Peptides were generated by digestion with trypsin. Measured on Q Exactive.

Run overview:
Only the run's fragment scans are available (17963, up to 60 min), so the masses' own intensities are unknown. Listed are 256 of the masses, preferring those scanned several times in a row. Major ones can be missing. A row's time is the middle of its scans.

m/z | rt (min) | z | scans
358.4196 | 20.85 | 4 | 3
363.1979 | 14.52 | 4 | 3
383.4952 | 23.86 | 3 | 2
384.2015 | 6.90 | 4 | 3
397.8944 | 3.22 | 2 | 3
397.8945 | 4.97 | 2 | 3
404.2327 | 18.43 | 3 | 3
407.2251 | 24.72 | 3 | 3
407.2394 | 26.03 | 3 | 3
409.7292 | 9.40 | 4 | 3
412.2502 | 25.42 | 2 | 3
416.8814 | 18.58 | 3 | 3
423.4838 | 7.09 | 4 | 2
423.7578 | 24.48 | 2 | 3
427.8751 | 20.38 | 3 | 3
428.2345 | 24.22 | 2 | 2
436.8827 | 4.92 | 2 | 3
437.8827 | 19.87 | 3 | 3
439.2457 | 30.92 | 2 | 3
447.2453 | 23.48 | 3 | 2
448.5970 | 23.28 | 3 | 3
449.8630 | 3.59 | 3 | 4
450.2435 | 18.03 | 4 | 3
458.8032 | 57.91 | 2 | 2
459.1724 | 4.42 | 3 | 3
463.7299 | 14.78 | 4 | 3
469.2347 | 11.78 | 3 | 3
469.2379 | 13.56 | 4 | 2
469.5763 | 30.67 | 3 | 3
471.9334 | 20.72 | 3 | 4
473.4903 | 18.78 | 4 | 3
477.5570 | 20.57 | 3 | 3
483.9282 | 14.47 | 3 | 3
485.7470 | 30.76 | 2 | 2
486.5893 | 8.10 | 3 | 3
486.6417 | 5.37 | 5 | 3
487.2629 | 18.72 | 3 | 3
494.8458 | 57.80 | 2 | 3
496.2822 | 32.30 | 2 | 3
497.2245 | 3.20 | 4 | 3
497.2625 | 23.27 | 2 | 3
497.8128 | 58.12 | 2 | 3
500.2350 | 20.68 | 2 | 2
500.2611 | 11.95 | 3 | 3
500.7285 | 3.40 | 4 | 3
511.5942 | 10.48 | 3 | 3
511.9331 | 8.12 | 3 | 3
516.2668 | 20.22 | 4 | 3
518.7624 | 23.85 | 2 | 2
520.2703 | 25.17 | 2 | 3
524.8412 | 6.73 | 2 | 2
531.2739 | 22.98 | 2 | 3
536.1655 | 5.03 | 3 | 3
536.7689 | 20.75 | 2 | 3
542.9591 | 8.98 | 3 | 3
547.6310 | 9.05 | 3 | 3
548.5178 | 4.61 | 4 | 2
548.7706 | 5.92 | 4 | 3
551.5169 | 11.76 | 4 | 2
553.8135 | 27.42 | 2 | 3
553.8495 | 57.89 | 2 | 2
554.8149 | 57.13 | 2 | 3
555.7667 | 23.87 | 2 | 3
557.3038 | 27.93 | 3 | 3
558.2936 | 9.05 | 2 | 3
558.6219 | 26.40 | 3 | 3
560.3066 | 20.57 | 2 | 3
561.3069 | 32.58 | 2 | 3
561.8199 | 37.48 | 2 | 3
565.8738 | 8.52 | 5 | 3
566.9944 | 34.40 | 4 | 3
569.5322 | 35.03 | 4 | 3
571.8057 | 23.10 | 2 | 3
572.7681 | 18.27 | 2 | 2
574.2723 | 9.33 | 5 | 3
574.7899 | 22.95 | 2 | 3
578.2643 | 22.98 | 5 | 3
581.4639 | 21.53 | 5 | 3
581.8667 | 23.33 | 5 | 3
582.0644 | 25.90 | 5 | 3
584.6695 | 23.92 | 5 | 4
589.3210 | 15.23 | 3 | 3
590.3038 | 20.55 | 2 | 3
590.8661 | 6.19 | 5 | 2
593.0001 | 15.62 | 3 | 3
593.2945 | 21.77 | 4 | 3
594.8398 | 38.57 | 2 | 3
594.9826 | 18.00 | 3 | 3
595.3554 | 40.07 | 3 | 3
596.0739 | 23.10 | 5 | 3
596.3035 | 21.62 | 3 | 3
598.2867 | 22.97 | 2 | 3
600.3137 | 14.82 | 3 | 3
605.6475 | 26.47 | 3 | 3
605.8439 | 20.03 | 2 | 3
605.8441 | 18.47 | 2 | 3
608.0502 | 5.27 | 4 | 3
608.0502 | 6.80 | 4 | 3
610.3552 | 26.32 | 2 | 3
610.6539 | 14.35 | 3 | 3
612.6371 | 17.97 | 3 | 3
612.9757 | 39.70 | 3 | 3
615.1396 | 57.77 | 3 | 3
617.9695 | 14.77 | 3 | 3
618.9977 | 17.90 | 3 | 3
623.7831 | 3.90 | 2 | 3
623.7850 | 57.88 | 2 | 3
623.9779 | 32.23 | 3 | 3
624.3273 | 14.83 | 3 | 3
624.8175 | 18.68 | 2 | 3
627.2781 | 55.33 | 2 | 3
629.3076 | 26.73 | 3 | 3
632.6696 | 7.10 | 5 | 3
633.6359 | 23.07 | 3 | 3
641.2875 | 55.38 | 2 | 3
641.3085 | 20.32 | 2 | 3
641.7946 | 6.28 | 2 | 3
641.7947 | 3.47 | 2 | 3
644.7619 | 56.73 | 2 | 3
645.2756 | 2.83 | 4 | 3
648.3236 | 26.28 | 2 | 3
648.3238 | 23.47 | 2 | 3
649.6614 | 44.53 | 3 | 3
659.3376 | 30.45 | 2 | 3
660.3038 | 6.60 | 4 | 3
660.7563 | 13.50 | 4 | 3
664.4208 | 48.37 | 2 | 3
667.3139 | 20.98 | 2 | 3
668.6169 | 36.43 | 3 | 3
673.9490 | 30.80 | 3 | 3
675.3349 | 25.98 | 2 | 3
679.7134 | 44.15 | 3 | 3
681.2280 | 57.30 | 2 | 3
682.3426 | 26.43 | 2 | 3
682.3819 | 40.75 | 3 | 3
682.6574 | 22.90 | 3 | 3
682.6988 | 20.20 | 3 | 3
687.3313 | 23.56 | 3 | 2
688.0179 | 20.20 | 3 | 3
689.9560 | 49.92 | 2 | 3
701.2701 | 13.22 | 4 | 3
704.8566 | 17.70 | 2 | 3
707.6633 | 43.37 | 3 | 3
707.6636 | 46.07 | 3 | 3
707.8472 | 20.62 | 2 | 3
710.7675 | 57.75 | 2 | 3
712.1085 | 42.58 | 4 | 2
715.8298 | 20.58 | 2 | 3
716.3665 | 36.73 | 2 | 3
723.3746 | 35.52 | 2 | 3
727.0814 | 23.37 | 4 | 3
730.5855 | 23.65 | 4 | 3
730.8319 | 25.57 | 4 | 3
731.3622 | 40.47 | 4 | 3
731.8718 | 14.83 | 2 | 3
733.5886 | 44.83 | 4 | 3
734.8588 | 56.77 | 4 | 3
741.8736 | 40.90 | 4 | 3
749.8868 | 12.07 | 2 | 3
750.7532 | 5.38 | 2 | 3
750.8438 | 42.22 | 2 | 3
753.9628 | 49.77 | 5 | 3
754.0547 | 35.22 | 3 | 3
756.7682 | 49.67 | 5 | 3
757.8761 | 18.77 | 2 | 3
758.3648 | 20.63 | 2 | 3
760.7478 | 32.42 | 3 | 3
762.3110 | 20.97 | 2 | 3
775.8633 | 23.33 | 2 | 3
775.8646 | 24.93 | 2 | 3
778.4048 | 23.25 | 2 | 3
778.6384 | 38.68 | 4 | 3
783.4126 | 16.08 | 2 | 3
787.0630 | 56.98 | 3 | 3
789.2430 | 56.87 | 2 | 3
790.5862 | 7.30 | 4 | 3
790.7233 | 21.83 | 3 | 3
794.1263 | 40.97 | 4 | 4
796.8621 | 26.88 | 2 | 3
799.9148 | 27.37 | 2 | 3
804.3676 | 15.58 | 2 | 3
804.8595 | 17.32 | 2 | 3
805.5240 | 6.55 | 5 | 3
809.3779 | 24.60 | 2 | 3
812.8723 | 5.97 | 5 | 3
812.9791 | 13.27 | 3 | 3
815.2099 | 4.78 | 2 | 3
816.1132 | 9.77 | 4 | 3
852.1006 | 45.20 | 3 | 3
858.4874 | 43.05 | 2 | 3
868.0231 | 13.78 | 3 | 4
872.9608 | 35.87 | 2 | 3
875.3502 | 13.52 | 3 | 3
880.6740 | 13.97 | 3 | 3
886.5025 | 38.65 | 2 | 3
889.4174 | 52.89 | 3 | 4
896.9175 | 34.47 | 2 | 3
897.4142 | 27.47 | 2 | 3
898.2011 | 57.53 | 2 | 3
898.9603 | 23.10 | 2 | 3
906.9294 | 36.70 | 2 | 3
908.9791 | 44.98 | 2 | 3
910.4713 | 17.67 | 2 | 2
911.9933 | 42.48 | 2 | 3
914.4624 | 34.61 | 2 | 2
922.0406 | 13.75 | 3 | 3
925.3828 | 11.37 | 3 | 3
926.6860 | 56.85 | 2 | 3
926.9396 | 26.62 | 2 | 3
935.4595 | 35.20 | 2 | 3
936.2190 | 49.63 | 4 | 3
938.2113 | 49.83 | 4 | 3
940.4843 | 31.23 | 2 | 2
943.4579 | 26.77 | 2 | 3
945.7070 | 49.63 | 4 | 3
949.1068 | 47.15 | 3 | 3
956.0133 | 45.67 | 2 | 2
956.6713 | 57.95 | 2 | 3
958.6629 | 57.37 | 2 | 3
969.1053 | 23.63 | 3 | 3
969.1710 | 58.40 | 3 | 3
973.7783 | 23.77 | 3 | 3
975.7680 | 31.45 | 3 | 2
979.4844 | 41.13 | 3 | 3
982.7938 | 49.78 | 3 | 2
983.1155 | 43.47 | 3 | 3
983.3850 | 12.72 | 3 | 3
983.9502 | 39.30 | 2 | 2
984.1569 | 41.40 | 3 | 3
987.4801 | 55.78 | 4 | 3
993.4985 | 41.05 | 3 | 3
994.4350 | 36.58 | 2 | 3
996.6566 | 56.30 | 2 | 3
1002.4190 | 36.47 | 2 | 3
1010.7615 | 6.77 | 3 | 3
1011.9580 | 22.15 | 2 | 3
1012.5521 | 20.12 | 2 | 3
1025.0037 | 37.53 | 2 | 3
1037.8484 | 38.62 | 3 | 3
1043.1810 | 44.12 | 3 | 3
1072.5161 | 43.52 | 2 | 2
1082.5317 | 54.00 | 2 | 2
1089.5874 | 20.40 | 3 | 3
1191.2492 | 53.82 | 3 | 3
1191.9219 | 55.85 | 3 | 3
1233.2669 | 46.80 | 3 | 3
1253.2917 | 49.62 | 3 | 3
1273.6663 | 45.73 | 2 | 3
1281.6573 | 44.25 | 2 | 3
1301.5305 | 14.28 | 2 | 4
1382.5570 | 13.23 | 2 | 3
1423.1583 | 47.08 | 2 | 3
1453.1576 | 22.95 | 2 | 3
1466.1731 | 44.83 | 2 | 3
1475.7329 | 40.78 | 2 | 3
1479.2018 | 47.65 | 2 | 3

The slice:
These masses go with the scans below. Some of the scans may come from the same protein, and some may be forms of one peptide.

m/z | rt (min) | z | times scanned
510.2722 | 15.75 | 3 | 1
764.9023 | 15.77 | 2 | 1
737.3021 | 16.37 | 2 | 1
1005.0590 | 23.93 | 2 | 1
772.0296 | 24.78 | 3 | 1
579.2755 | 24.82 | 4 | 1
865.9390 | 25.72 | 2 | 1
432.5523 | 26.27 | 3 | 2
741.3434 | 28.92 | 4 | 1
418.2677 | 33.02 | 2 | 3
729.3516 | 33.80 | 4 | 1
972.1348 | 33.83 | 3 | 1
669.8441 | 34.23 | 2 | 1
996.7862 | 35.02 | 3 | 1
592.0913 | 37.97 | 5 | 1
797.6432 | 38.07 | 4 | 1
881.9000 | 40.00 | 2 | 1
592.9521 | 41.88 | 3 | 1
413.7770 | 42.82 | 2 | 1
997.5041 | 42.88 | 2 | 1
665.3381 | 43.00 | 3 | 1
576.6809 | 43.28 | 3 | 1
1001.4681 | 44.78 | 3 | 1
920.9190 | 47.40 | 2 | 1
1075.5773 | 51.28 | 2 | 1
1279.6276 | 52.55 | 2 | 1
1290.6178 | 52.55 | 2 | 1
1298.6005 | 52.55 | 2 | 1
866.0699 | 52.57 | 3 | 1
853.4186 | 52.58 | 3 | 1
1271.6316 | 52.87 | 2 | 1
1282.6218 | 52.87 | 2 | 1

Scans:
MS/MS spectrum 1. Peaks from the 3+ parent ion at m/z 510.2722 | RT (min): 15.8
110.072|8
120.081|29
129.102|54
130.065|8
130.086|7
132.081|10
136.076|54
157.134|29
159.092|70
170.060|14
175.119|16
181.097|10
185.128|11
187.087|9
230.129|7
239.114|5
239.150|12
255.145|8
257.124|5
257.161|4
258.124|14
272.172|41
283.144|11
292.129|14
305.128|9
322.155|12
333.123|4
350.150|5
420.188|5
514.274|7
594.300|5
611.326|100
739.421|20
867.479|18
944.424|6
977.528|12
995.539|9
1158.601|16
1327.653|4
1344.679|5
Candidate: LAWYQQKPGNAPR 99%
Fragment assignments: y6 (611.326), immonium W (159.092), immonium Y (136.076), y2 (272.172), a2 (157.134), y7 (739.421), y8 (867.479), y1 (175.119), y10 (1158.601), internal-YQ (292.129), internal-AW (258.124), internal-WY-28 (322.155), b2 (185.128), y9 (995.539), y2-17 (255.145), y5 (514.274), internal-AW-28 (230.129), internal-WY (350.150), internal-QQ (257.124), y11 (1344.679), internal-YQQ (420.188), y6-17 (594.300), internal-QK (257.161), y11-17 (1327.653)

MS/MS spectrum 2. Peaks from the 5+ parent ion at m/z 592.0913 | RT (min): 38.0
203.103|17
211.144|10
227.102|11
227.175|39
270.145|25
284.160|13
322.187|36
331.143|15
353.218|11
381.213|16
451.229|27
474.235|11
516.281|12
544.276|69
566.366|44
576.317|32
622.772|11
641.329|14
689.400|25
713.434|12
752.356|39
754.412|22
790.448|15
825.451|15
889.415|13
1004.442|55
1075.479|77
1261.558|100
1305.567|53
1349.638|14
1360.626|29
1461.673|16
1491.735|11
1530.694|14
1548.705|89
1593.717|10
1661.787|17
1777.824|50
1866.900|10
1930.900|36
Candidate: TTTAPSVYPLVPGC[Carbamidomethyl]SDTSGSSVTLGC[Carbamidomethyl]LVK isolated at M+2 60%
Fragment assignments: y5 (576.317), y6 (689.400), b2 (203.103), y7 (790.448)

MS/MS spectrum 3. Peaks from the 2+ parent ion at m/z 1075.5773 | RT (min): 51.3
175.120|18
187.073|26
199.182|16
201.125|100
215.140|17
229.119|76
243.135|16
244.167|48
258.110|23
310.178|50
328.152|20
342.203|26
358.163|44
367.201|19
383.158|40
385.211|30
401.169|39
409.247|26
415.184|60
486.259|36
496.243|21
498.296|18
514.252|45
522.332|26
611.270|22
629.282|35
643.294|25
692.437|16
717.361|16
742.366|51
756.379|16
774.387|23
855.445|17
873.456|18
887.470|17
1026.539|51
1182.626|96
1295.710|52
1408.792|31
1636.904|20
Candidate: DLEGVDIILGVC[Carbamidomethyl]SSGLLVYK 99%
Fragment assignments: a2 (201.125), y11 (1182.626), b2 (229.119), b4 (415.184), y12 (1295.710), y9 (1026.539), b7 (742.366), y2 (310.178), b5 (514.252), b3 (358.163), internal-EGVD (401.169), a5 (486.259), b6 (629.282), y13 (1408.792), internal-GVDI (385.211), internal-DII (342.203), y3 (409.247), y4 (522.332), internal-EG (187.073), b6-18 (611.270), b5-18 (496.243), y15 (1636.904), b8 (855.445), internal-LE-28 (215.140), y6 (692.437), internal-LE (243.135)

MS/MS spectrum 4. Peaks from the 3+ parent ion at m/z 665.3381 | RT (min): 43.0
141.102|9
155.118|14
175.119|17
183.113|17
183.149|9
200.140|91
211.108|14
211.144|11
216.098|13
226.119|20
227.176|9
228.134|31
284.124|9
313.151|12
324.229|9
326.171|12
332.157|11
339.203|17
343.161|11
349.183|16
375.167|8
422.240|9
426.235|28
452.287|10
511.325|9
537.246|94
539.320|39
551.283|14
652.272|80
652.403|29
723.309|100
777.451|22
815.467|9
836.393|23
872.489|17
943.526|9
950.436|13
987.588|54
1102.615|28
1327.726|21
Candidate: SPQLLIYGATNLADGMSSR 99%
Fragment assignments: y7 (723.309), y5 (537.246), y6 (652.272), b5 (539.320), b6 (652.403), b4 (426.235), y8 (836.393), internal-PQ (226.119), internal-PQL (339.203), b8 (872.489), y1 (175.119), y3 (349.183), internal-TN (216.098), y9 (950.436), b3 (313.151), y3-17 (332.157), internal-PQLL (452.287), b9 (943.526), a5 (511.325), b7 (815.467), internal-LL (227.176)
Further peaks fit a co-eluting peptide: NIDPLLLEQFK [z=2] - b2 (228.134), b3 (343.161), y3 (422.240), y4 (551.283), y6 (777.451), y8 (987.588), y9 (1102.615)

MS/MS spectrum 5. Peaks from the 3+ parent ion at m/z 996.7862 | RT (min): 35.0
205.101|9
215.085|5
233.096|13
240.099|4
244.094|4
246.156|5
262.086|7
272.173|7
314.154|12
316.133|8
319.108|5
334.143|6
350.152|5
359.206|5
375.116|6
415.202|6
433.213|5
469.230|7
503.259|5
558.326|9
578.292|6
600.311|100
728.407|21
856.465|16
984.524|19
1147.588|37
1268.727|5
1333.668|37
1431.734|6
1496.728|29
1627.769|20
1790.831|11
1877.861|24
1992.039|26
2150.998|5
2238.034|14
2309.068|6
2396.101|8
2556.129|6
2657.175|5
Candidate: VTMTC[Carbamidomethyl]SASSSVSYMYWYQQKPGSSPR 99%
Fragment assignments: y6 (600.311), y10 (1147.588), y11 (1333.668), y12 (1496.728), y15 (1877.861), y7 (728.407), y13 (1627.769), y9 (984.524), y8 (856.465), y19 (2238.034), internal-TM (233.096), b3-18 (314.154), y14 (1790.831), internal-TM-28 (205.101), y21 (2396.101), internal-TMT-18 (316.133), y2 (272.173), internal-TC[Carbamidomethyl] (262.086), y22 (2556.129), internal-TMT (334.143), b4-18 (415.202), y20 (2309.068), y3 (359.206), y5 (503.259), y18 (2150.998), y23 (2657.175), internal-YW (350.152), b4 (433.213), internal-TM-18 (215.085), internal-C[Carbamidomethyl]SA (319.108)

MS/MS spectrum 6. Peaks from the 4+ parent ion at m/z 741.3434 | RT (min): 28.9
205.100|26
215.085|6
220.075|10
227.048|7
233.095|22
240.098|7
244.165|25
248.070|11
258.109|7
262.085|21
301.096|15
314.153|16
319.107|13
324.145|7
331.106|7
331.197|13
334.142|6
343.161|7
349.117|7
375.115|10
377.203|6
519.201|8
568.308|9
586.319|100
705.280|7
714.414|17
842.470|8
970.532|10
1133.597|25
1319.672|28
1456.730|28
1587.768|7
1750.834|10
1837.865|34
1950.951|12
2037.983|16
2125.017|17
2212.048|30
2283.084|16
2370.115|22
Candidate: VTMTC[Carbamidomethyl]SASSSISYMHWYQQKPGTSPK 99%
Fragment assignments: y6 (586.319), y15 (1837.865), y19 (2212.048), y11 (1319.672), y12 (1456.730), internal-TM-28 (205.100), y2 (244.165), y10 (1133.597), y21 (2370.115), internal-TM (233.095), internal-TC[Carbamidomethyl] (262.085), y7 (714.414), y18 (2125.017), y17 (2037.983), y20 (2283.084), b3-18 (314.153), internal-C[Carbamidomethyl]SA-18 (301.096), internal-C[Carbamidomethyl]SA (319.107), y3 (331.197), y16 (1950.951), internal-C[Carbamidomethyl]S (248.070), y14 (1750.834), y9 (970.532), internal-C[Carbamidomethyl]S-28 (220.075), y6-18 (568.308), internal-SYMH (519.201), y8 (842.470), internal-TC[Carbamidomethyl]S (349.117), y13 (1587.768), internal-HW (324.145), internal-TC[Carbamidomethyl]S-18 (331.106), internal-PGTS (343.161), internal-TMT (334.142), internal-TM-18 (215.085)

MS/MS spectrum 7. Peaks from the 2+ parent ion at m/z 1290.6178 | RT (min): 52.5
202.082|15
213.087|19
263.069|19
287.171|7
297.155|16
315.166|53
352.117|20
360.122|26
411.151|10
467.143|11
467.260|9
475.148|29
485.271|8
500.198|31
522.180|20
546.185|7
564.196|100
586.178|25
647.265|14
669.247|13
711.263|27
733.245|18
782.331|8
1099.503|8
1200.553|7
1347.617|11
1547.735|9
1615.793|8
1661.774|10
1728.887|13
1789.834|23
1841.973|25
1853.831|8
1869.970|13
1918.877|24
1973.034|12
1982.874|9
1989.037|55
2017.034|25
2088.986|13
Candidate: NSLLGIEGANSIFTGFLLFPDM[Oxidation]DA with a sodium ion in place of a proton (+21.982 Da); the site is not settled 40%
Fragment assignments: y5 (564.196), a19 (1989.037), b3 (315.166), y5-64 (500.198), internal-PDM[Oxidation]D (475.148), y6 (711.263), internal-PDM[Oxidation] (360.122), b19 (2017.034), a18 (1841.973), y18-64 (1918.877), y3 (352.117), internal-DM[Oxidation] (263.069), internal-PD (213.087), b3-18 (297.155), b2 (202.082), y6-64 (647.265), b18 (1869.970), y20-64 (2088.986), y4 (467.143), b5-18 (467.260), y18 (1982.874), b5 (485.271), a3 (287.171), y5-18 (546.185)

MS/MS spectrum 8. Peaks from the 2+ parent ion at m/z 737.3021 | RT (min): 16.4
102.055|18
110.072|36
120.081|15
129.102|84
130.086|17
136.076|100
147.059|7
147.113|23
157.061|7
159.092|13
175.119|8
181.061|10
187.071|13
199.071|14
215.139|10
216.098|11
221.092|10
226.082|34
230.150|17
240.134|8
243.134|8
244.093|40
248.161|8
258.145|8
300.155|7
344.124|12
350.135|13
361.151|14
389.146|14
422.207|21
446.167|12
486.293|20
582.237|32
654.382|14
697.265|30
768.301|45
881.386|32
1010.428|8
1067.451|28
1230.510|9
Candidate: ENYGELADC[Carbamidomethyl]C[Propionamide]TK 90%
Fragment assignments: immonium Y (136.076), y1-18 (129.102), y6 (768.301), b2 (244.093), b2-18 (226.082), y4 (582.237), y7 (881.386), y5 (697.265), y9 (1067.451), y1 (147.113), y3 (422.207), a1 (102.055), y1-17 (130.086), y2-18 (230.150), b3-18 (389.146), internal-YGE (350.135), internal-GE (187.071), b4-18 (446.167), a2 (216.098), internal-EL-28 (215.139), internal-YG (221.092), y10 (1230.510), y2 (248.161), y8 (1010.428), internal-EL (243.134), internal-GEL (300.155)

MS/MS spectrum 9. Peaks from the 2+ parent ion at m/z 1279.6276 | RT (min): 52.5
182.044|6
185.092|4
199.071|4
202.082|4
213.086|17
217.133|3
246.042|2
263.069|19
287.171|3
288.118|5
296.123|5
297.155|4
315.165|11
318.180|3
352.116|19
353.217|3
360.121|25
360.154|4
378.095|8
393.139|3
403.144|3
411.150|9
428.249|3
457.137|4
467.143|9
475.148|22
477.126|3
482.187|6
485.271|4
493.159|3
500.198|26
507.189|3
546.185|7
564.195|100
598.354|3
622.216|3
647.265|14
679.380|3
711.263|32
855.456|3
Candidate: NSLLGIEGANSIFTGFLLFPDM[Oxidation]DA 90%
Fragment assignments: y5 (564.195), y6 (711.263), y5-64 (500.198), internal-PDM[Oxidation] (360.121), internal-PDM[Oxidation]D (475.148), internal-DM[Oxidation] (263.069), y3 (352.116), internal-PD (213.086), y6-64 (647.265), b3 (315.165), y4 (467.143), internal-DM[Oxidation]D (378.095), y5-18 (546.185), y3-64 (288.118), b3-18 (297.155), internal-PD-28 (185.092), internal-FPD (360.154), b5 (485.271), b2 (202.082), b9 (855.456), b4 (428.249), b6 (598.354), y4-64 (403.144), a3 (287.171), internal-FPDM[Oxidation] (507.189), internal-GFL (318.180)

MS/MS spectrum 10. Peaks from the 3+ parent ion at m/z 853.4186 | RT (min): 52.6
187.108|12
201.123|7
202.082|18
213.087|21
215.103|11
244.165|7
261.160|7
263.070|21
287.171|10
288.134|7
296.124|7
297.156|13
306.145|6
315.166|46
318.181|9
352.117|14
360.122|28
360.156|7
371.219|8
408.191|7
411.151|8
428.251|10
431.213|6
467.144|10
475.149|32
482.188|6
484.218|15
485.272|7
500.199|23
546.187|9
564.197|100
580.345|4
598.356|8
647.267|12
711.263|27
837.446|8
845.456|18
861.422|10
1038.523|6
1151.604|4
Same neutral mass as scan 9, in a different charge state and at about the same time. Shared peaks include scan 9's b3, b4, b5, b6, y3, y4, y5 and y6.
Candidate: NSLLGIEGANSIFTGFLLFPDM[Oxidation]DA 90%
Fragment assignments: y5 (564.197), b3 (315.166), internal-PDM[Oxidation]D (475.149), internal-PDM[Oxidation] (360.122), y6 (711.263), y5-64 (500.199), internal-PD (213.087), internal-DM[Oxidation] (263.070), b2 (202.082), y3 (352.117), b3-18 (297.156), y6-64 (647.267), a3 (287.171), b4 (428.251), y4 (467.144), y5-18 (546.187), internal-GFL (318.181), b9-18 (837.446), b6 (598.356), internal-FTG-18 (288.134), b5 (485.272), internal-SL (201.123), internal-IF (261.160), internal-FPD (360.156), internal-FTG (306.145), b11-18 (1038.523), b6-18 (580.345), b12-18 (1151.604)

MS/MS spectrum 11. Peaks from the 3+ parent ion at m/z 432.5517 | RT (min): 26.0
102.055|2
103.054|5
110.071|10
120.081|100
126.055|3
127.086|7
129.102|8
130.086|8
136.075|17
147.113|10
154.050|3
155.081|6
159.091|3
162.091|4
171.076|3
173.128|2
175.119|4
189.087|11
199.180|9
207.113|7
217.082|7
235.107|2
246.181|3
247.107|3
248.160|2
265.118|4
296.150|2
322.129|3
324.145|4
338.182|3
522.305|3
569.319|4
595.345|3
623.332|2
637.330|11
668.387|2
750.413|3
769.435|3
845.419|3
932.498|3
Candidate: unidentified

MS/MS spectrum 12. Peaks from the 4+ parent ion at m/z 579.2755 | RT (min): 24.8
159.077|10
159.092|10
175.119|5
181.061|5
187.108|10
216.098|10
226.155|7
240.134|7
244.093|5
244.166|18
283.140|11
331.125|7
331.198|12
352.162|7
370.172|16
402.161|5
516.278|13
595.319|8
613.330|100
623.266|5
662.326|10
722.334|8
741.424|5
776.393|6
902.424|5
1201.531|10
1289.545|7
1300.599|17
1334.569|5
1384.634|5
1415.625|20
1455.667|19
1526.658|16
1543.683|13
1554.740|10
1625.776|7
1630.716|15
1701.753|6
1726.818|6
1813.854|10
Candidate: no peptide assigned

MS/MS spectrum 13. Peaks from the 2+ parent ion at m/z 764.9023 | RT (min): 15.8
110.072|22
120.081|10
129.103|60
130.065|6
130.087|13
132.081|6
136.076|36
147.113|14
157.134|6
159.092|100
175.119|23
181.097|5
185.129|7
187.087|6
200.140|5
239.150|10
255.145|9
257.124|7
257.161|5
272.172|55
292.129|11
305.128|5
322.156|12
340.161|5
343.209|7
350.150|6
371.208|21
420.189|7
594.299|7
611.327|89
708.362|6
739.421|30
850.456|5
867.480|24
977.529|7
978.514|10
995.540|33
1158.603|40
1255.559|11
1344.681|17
The same neutral mass as scan 1, in a different charge state and at about the same time. Shared peaks include scan 1's y1, y2, y6, y7, y8, y9, y10 and y11.
Candidate: LAWYQQKPGNAPR 99%
Fragment assignments: immonium W (159.092), y6 (611.327), y2 (272.172), y10 (1158.603), immonium Y (136.076), y9 (995.540), y7 (739.421), y8 (867.480), y1 (175.119), b3 (371.208), y11 (1344.681), internal-WY-28 (322.156), internal-YQ (292.129), y9-17 (978.514), y2-17 (255.145), internal-QQ (257.124), b2 (185.129), y3 (343.209), y6-17 (594.299), internal-YQQ (420.189), a2 (157.134), y12(2+) (708.362), internal-WY (350.150), internal-QK (257.161), y8-17 (850.456), internal-PGNA (340.161)

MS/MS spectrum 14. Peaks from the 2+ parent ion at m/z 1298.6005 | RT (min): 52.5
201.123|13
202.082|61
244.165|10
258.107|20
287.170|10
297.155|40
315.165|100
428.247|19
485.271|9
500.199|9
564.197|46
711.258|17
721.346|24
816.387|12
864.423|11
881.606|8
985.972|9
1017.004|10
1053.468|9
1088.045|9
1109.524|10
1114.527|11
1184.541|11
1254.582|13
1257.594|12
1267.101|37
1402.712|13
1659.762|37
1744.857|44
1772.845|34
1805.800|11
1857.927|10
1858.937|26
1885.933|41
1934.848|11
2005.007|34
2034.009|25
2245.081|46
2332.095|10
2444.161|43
Candidate: NSLLGIEGANSIFTGFLLFPDM[Oxidation]DA with a calcium ion in place of two protons (+37.947 Da) (unlocalised) 35%
Fragment assignments: b3 (315.165), b2 (202.082), b21 (2245.081), y5 (564.197), a17 (1744.857), b18 (1885.933), b3-18 (297.155), b16 (1659.762), b17 (1772.845), b4 (428.247), y6 (711.258), internal-SL (201.123), y18-64 (1934.848), a3 (287.170), a18 (1857.927), b5 (485.271), y5-64 (500.199)

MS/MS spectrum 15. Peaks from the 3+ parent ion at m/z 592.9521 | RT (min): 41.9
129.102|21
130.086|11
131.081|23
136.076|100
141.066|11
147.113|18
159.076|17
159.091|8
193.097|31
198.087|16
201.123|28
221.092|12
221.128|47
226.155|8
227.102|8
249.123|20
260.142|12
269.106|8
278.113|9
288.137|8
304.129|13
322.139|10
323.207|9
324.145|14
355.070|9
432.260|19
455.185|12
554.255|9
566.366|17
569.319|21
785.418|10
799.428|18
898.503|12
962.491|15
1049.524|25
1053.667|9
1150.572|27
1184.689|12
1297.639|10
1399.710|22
Candidate: ASGYTFTSYVMHWVK 99%
Fragment assignments: immonium Y (136.076), internal-TF-28 (221.128), internal-GY-28 (193.097), y9 (1150.572), y8 (1049.524), a2 (131.081), y1-18 (129.102), y4 (569.319), internal-TF (249.123), y3 (432.260), y1 (147.113), y6 (799.428), b2 (159.076), b3-18 (198.087), y7 (962.491), internal-HW (324.145), internal-GYT-18 (304.129), internal-MHW (455.185), internal-GY (221.092), y1-17 (130.086), b2-18 (141.066), internal-GYT (322.139), y10 (1297.639), internal-VMHW (554.255), immonium W (159.091), internal-MH (269.106)

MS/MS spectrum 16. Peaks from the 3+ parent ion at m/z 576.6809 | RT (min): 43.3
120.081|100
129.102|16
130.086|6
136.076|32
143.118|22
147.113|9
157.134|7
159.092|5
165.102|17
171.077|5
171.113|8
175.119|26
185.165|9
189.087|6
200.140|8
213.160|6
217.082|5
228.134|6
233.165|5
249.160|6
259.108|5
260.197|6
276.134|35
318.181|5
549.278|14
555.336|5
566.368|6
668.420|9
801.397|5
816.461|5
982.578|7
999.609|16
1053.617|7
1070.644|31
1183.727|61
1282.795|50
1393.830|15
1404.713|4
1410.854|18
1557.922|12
Candidate: GLFQVLAGGTVLQLRR 90%
Fragment assignments: immonium F (120.081), y11 (1183.727), y12 (1282.795), internal-FQ (276.134), y10 (1070.644), y1 (175.119), a2 (143.118), y13 (1410.854), y9 (999.609), y13-17 (1393.830), y14 (1557.922), y5-17 (668.420), internal-VL-28 (185.165), b2 (171.113), internal-QV-28 (200.140), y9-17 (982.578), y10-17 (1053.617), internal-VL (213.160), internal-QV (228.134), b3 (318.181), y4-17 (555.336)

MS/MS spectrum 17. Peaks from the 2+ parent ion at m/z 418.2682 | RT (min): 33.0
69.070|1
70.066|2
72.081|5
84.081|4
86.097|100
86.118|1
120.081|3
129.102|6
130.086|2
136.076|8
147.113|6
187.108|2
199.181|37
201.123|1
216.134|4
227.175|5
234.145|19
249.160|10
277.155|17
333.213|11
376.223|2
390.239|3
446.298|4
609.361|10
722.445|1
Candidate: LIYLVSK 99%
Fragment assignments: immonium L/I (86.097), a2 (199.181), y2 (234.145), internal-IY (277.155), y3 (333.213), y5 (609.361), internal-IY-28 (249.160), immonium Y (136.076), y1-18 (129.102), y1 (147.113), b2 (227.175), immonium V (72.081), immonium K-17 (84.081), y2-18 (216.134), y4 (446.298), b3 (390.239), y1-17 (130.086), internal-YLV (376.223), internal-VS (187.108), y6 (722.445)

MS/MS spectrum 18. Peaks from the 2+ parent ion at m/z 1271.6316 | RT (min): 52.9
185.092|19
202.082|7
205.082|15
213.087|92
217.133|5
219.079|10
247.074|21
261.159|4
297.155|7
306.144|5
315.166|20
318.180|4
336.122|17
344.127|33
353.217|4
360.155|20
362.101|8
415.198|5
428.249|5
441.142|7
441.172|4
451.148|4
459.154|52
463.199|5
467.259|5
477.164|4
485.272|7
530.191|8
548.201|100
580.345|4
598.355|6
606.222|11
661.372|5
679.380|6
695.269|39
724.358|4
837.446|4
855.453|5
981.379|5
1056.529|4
Compared with scan 10, this peptide measures about 15.99 Da lighter. Recurring here: scan 10's b2, b3, b4, b5 and b6. Shifted by that mass: scan 10's y3 to 336.122, y4 to 451.148, y5 to 548.201, y6 to 695.269.
Candidate: NSLLGIEGANSIFTGFLLFPDMDA 99%
Fragment assignments: y5 (548.201), internal-PD (213.087), internal-PDMD (459.154), y6 (695.269), internal-PDM (344.127), internal-DM (247.074), b3 (315.166), internal-FPD (360.155), internal-PD-28 (185.092), y3 (336.122), y2 (205.082), internal-DM-28 (219.079), y5-18 (530.191), internal-DMD (362.101), b2 (202.082), b3-18 (297.155), b5 (485.272), b6 (598.355), internal-FTG (306.144), b4 (428.249), b9 (855.453), b5-18 (467.259), internal-GFL (318.180), b11 (1056.529), b9-18 (837.446), y4 (451.148), b6-18 (580.345), internal-IF (261.159)

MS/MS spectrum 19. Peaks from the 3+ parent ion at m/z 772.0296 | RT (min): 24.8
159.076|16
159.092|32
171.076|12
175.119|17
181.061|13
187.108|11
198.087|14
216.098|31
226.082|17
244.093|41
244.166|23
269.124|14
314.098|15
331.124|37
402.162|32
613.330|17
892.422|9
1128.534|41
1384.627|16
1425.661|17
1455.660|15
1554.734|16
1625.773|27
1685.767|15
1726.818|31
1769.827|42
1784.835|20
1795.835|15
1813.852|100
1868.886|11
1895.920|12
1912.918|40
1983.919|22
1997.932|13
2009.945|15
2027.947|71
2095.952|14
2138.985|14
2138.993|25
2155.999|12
Candidate: no reliable match

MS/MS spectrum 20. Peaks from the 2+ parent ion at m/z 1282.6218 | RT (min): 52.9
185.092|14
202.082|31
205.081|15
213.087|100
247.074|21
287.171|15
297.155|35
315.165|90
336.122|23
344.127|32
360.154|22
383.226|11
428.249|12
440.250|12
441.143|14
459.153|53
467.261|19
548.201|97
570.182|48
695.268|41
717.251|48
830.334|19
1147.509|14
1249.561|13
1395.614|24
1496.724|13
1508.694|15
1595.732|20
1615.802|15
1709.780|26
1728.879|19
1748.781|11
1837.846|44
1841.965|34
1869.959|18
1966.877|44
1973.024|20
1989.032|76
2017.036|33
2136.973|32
Candidate: unassigned

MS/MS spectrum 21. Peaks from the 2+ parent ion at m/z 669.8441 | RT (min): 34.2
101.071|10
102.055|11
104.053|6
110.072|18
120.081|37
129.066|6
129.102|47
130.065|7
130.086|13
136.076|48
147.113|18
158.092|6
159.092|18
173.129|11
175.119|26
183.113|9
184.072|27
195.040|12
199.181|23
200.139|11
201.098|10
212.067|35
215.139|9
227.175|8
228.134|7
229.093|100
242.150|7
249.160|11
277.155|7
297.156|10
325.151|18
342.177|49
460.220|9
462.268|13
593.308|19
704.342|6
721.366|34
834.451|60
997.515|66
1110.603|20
Candidate: NNLYLQMSSLR 99%
Fragment assignments: b2 (229.093), y8 (997.515), y7 (834.451), b3 (342.177), immonium Y (136.076), b2-17 (212.067), y6 (721.366), y1 (175.119), y9 (1110.603), y5 (593.308), b3-17 (325.151), y4 (462.268), internal-NL-28 (200.139), internal-LY-28 (249.160), immonium Q (101.071), y5(2+) (297.156), a2 (201.098), internal-LQMS (460.220), internal-LY (277.155), internal-NL (228.134), internal-LQ (242.150), immonium M (104.053), y1-17 (158.092), y6-17 (704.342)

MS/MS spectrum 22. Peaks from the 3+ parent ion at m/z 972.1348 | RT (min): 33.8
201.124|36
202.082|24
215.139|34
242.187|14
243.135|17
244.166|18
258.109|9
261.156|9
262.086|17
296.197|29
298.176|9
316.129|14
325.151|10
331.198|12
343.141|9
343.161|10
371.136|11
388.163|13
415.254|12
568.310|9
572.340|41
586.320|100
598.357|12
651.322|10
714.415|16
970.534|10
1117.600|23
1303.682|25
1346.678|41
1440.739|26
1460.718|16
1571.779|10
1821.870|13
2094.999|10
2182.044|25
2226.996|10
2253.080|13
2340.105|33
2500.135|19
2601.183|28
Candidate: VTITC[Carbamidomethyl]SASSSVSYMHWFQQKPGTSPK 99%
Fragment assignments: y6 (586.320), b2 (201.124), internal-TI (215.139), y21 (2340.105), b3-18 (296.197), y23 (2601.183), y12 (1440.739), y19 (2182.044), y11 (1303.682), y10 (1117.600), y22 (2500.135), y2 (244.166), internal-TC[Carbamidomethyl] (262.086), y7 (714.415), y20 (2253.080), y15 (1821.870), y3 (331.198), b4 (415.254), y13 (1571.779), y18 (2094.999), y9 (970.534), internal-PGTS (343.161), y6-18 (568.310)

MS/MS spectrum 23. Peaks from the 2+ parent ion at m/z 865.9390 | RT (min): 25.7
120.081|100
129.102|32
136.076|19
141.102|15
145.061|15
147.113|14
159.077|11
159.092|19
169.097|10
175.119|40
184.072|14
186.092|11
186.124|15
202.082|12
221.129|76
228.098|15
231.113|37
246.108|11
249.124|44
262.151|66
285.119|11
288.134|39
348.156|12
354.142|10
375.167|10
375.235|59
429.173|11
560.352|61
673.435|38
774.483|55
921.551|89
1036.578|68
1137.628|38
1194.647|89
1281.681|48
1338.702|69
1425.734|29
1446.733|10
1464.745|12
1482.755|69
Candidate: FTGSRVTFHFRTM[Oxidation]K 50%
Fragment assignments: immonium F (120.081), a2 (221.129), y12 (1482.755), y10 (1338.702), b2 (249.124), b3-18 (288.134), b2-18 (231.113), y1-18 (129.102), y11 (1425.734), internal-TGS-18 (228.098), y1 (147.113), y12-18 (1464.745), internal-TGS (246.108), b4-18 (375.167)

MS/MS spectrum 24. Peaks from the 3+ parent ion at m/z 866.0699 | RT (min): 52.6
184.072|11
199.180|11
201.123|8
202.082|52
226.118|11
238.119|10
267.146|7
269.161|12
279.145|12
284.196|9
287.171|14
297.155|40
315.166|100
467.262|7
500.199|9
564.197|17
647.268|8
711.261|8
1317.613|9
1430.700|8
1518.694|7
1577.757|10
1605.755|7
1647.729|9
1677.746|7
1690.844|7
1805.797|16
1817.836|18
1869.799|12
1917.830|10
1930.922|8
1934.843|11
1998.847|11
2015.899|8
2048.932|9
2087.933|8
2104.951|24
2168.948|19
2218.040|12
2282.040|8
Candidate: unidentified

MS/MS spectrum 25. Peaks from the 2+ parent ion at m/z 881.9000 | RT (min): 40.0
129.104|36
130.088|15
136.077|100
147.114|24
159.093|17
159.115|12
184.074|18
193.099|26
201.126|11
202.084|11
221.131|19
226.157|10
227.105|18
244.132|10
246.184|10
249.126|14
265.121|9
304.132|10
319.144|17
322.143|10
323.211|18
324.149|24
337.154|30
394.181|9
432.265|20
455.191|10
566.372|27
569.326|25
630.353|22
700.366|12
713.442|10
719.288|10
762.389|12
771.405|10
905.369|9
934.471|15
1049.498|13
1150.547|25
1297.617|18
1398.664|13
Candidate: GSGYTFTDYAMHWVK 99%
Fragment assignments: immonium Y (136.077), y1-18 (129.104), y4 (569.326), y9 (1150.547), y1 (147.114), internal-HW (324.149), y3 (432.265), internal-TF-28 (221.131), b3-18 (184.074), y10 (1297.617), immonium W (159.093), y7 (934.471), y1-17 (130.088), internal-TF (249.126), y11 (1398.664), y8 (1049.498), y5 (700.366), b3 (202.084), internal-MHW (455.191), internal-GYT (322.143), y6 (771.405), y2 (246.184), internal-GYT-18 (304.132), internal-YT (265.121)

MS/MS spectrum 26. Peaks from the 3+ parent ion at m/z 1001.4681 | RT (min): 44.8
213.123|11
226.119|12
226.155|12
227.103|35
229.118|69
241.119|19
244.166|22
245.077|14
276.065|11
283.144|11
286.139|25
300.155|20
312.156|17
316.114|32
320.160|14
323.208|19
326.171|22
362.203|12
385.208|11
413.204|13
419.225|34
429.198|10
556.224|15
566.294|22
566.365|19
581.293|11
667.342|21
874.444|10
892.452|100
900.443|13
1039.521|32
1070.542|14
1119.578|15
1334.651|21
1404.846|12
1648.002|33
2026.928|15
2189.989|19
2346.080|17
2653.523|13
Candidate: VEAEDLGVYYC[Carbamidomethyl]WQGRHFPQTFGGGTK 40%
Fragment assignments: y9 (892.452), b2 (229.118), y5 (419.225), y10 (1039.521), internal-AED (316.114), internal-DLG (286.139), y6 (566.294), y7 (667.342), b3 (300.155), y18 (2189.989), y20 (2346.080), y17 (2026.928), internal-GVY (320.160), internal-ED (245.077), y4 (362.203), internal-PQ (226.119), internal-DLGV (385.208), b4 (429.198), y9-18 (874.444)

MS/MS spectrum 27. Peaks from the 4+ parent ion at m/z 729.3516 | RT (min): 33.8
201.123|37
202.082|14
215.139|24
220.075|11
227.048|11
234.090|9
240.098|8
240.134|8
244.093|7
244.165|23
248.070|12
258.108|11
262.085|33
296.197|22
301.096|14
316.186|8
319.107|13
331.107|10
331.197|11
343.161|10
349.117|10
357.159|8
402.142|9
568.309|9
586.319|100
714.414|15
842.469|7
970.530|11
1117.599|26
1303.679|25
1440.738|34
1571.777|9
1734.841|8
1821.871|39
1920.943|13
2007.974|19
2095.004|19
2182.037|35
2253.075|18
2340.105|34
The same neutral mass as scan 22, at another charge and at about the same time. Recurring here: scan 22's y11, y12, y13, y15, y18, y19, y20 and y21.
Candidate: VTITC[Carbamidomethyl]SASSSVSYMHWFQQKPGTSPK 99%
Fragment assignments: y6 (586.319), y15 (1821.871), b2 (201.123), y19 (2182.037), y21 (2340.105), y12 (1440.738), internal-TC[Carbamidomethyl] (262.085), y10 (1117.599), y11 (1303.679), internal-TI (215.139), y2 (244.165), b3-18 (296.197), y18 (2095.004), y17 (2007.974), y20 (2253.075), y7 (714.414), internal-C[Carbamidomethyl]SA-18 (301.096), internal-C[Carbamidomethyl]SA (319.107), y16 (1920.943), internal-C[Carbamidomethyl]S (248.070), y3 (331.197), internal-C[Carbamidomethyl]S-28 (220.075), y9 (970.530), internal-PGTS (343.161), internal-TC[Carbamidomethyl]S-18 (331.107), internal-TC[Carbamidomethyl]S (349.117), internal-TC[Carbamidomethyl]-28 (234.090), y13 (1571.777), y6-18 (568.309), y14 (1734.841), internal-TIT (316.186), y8 (842.469)

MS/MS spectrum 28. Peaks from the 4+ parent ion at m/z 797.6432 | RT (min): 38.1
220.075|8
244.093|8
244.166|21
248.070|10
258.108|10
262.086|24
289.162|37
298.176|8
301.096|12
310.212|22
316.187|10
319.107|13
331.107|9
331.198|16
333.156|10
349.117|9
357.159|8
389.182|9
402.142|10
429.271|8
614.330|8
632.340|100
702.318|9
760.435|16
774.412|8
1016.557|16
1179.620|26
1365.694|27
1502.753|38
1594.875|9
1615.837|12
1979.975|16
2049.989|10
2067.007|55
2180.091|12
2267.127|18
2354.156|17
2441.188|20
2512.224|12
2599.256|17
Candidate: ITITC[Carbamidomethyl]SASSSISSNYLHWYQQKPGFSPK 99%
Fragment assignments: y6 (632.340), y17 (2067.007), y12 (1502.753), y11 (1365.694), y10 (1179.620), internal-TC[Carbamidomethyl] (262.086), b3-18 (310.212), y2 (244.166), y21 (2441.188), y19 (2267.127), y20 (2354.156), y23 (2599.256), y9 (1016.557), y3 (331.198), y7 (760.435), y16 (1979.975), internal-C[Carbamidomethyl]SA (319.107), internal-C[Carbamidomethyl]SA-18 (301.096), y22 (2512.224), y13 (1615.837), y18 (2180.091), internal-C[Carbamidomethyl]S (248.070), y17-17 (2049.989), internal-TIT (316.187), internal-PGFS (389.182), internal-TC[Carbamidomethyl]S-18 (331.107), internal-TC[Carbamidomethyl]S (349.117), y6-18 (614.330), internal-C[Carbamidomethyl]S-28 (220.075), internal-TIT-18 (298.176), b4 (429.271)

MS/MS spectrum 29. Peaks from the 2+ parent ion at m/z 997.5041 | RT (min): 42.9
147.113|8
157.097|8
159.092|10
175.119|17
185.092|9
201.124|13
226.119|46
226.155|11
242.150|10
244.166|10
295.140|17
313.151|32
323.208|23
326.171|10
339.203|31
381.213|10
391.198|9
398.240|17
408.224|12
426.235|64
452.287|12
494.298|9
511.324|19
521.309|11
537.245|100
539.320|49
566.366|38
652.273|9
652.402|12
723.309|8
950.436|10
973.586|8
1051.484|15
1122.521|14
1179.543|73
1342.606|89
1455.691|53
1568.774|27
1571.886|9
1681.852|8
Same neutral mass as scan 4, at another charge and at about the same time. The peaks in common include that scan's b4, b5, b6, y1, y5, y6, y7 and y9.
Candidate: SPQLLIYGATNLADGMSSR 99%
Fragment assignments: y5 (537.245), y13 (1342.606), y12 (1179.543), b4 (426.235), y14 (1455.691), b5 (539.320), internal-PQ (226.119), b3 (313.151), internal-PQL (339.203), y15 (1568.774), a5 (511.324), a4 (398.240), b3-18 (295.140), y1 (175.119), y10 (1051.484), y11 (1122.521), b4-18 (408.224), internal-PQLL (452.287), b6 (652.402), b5-18 (521.309), internal-QL (242.150), y9 (950.436), y6 (652.273), b2 (185.092), y7 (723.309), a2 (157.097), y16 (1681.852)

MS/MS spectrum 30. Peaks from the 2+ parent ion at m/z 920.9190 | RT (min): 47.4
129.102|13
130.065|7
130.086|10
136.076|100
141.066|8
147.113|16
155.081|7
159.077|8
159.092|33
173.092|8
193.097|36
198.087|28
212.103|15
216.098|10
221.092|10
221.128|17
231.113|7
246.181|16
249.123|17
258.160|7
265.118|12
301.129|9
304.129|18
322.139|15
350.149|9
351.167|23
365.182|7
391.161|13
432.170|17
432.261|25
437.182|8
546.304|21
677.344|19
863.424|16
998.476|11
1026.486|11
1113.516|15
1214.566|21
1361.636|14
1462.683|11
Candidate: ASGYTFTSYYMHWVK 99%
Fragment assignments: immonium Y (136.076), internal-GY-28 (193.097), immonium W (159.092), b3-18 (198.087), y3 (432.261), y9 (1214.566), internal-GYT-18 (304.129), internal-TF-28 (221.128), internal-YMH (432.170), internal-TF (249.123), y2 (246.181), y1 (147.113), y6 (863.424), internal-GYT (322.139), y8 (1113.516), y10 (1361.636), y1-18 (129.102), internal-YT (265.118), y7 (1026.486), y11 (1462.683), internal-GY (221.092), b3 (216.098), y1-17 (130.086), b2 (159.077), b2-18 (141.066), internal-TF-18 (231.113)

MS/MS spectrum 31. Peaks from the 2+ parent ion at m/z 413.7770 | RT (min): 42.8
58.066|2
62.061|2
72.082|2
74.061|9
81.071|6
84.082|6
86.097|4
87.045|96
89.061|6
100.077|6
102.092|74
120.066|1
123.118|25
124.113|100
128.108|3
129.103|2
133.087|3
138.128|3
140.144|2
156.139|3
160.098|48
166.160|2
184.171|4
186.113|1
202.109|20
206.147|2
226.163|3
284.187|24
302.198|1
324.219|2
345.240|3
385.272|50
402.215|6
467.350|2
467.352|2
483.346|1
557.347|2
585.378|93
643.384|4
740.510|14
Candidate: no peptide assigned

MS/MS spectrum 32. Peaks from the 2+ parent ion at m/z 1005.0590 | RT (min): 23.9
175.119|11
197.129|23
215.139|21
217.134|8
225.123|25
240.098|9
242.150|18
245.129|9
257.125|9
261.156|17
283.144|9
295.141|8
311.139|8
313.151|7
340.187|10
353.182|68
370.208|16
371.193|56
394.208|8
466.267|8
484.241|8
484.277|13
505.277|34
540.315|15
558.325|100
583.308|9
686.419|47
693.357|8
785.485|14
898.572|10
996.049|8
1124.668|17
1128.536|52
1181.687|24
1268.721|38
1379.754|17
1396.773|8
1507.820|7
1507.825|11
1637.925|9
Candidate: [Acetyl]-QVQLQQSGAELVKPGASVK 60%
Fragment assignments: y6 (558.325), internal-GAEL (371.193), y7 (686.419), a2 (242.150), a3 (370.208), y6-18 (540.315), y8 (785.485), y9 (898.572), parent-18(2+) (996.049), internal-PGAS (313.151)

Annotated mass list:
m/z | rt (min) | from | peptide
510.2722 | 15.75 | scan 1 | LAWYQQKPGNAPR
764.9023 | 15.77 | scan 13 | LAWYQQKPGNAPR
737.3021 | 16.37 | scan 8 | ENYGELADC[Carbamidomethyl]C[Propionamide]TK
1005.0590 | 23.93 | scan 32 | [Acetyl]-QVQLQQSGAELVKPGASVK (uncertain)
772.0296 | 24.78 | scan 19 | unknown
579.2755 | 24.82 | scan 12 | unknown
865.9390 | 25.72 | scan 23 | FTGSRVTFHFRTM[Oxidation]K (only a guess)
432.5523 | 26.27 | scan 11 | unknown
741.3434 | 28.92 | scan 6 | VTMTC[Carbamidomethyl]SASSSISYMHWYQQKPGTSPK
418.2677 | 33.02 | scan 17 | LIYLVSK
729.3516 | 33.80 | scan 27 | VTITC[Carbamidomethyl]SASSSVSYMHWFQQKPGTSPK
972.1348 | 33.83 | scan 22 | VTITC[Carbamidomethyl]SASSSVSYMHWFQQKPGTSPK
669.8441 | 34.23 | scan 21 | NNLYLQMSSLR
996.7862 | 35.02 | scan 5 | VTMTC[Carbamidomethyl]SASSSVSYMYWYQQKPGSSPR
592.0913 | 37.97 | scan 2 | TTTAPSVYPLVPGC[Carbamidomethyl]SDTSGSSVTLGC[Carbamidomethyl]LVK isolated at M+2 (uncertain)
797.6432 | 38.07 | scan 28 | ITITC[Carbamidomethyl]SASSSISSNYLHWYQQKPGFSPK
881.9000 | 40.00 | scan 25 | GSGYTFTDYAMHWVK
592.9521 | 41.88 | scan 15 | ASGYTFTSYVMHWVK
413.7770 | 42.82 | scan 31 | unknown
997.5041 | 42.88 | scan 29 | SPQLLIYGATNLADGMSSR
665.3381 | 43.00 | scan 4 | SPQLLIYGATNLADGMSSR
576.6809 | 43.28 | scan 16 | GLFQVLAGGTVLQLRR
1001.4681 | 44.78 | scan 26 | VEAEDLGVYYC[Carbamidomethyl]WQGRHFPQTFGGGTK (only a guess)
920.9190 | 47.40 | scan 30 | ASGYTFTSYYMHWVK
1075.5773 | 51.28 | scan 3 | DLEGVDIILGVC[Carbamidomethyl]SSGLLVYK
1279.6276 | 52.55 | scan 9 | NSLLGIEGANSIFTGFLLFPDM[Oxidation]DA
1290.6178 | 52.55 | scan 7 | NSLLGIEGANSIFTGFLLFPDM[Oxidation]DA + a sodium ion in place of a proton (+21.982 Da) (site open) (only a guess)
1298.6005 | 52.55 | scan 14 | NSLLGIEGANSIFTGFLLFPDM[Oxidation]DA plus a calcium ion in place of two protons (+37.947 Da), site not determined (only a guess)
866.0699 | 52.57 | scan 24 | unknown
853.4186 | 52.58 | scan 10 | NSLLGIEGANSIFTGFLLFPDM[Oxidation]DA
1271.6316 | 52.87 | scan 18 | NSLLGIEGANSIFTGFLLFPDMDA
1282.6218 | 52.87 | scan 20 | unknown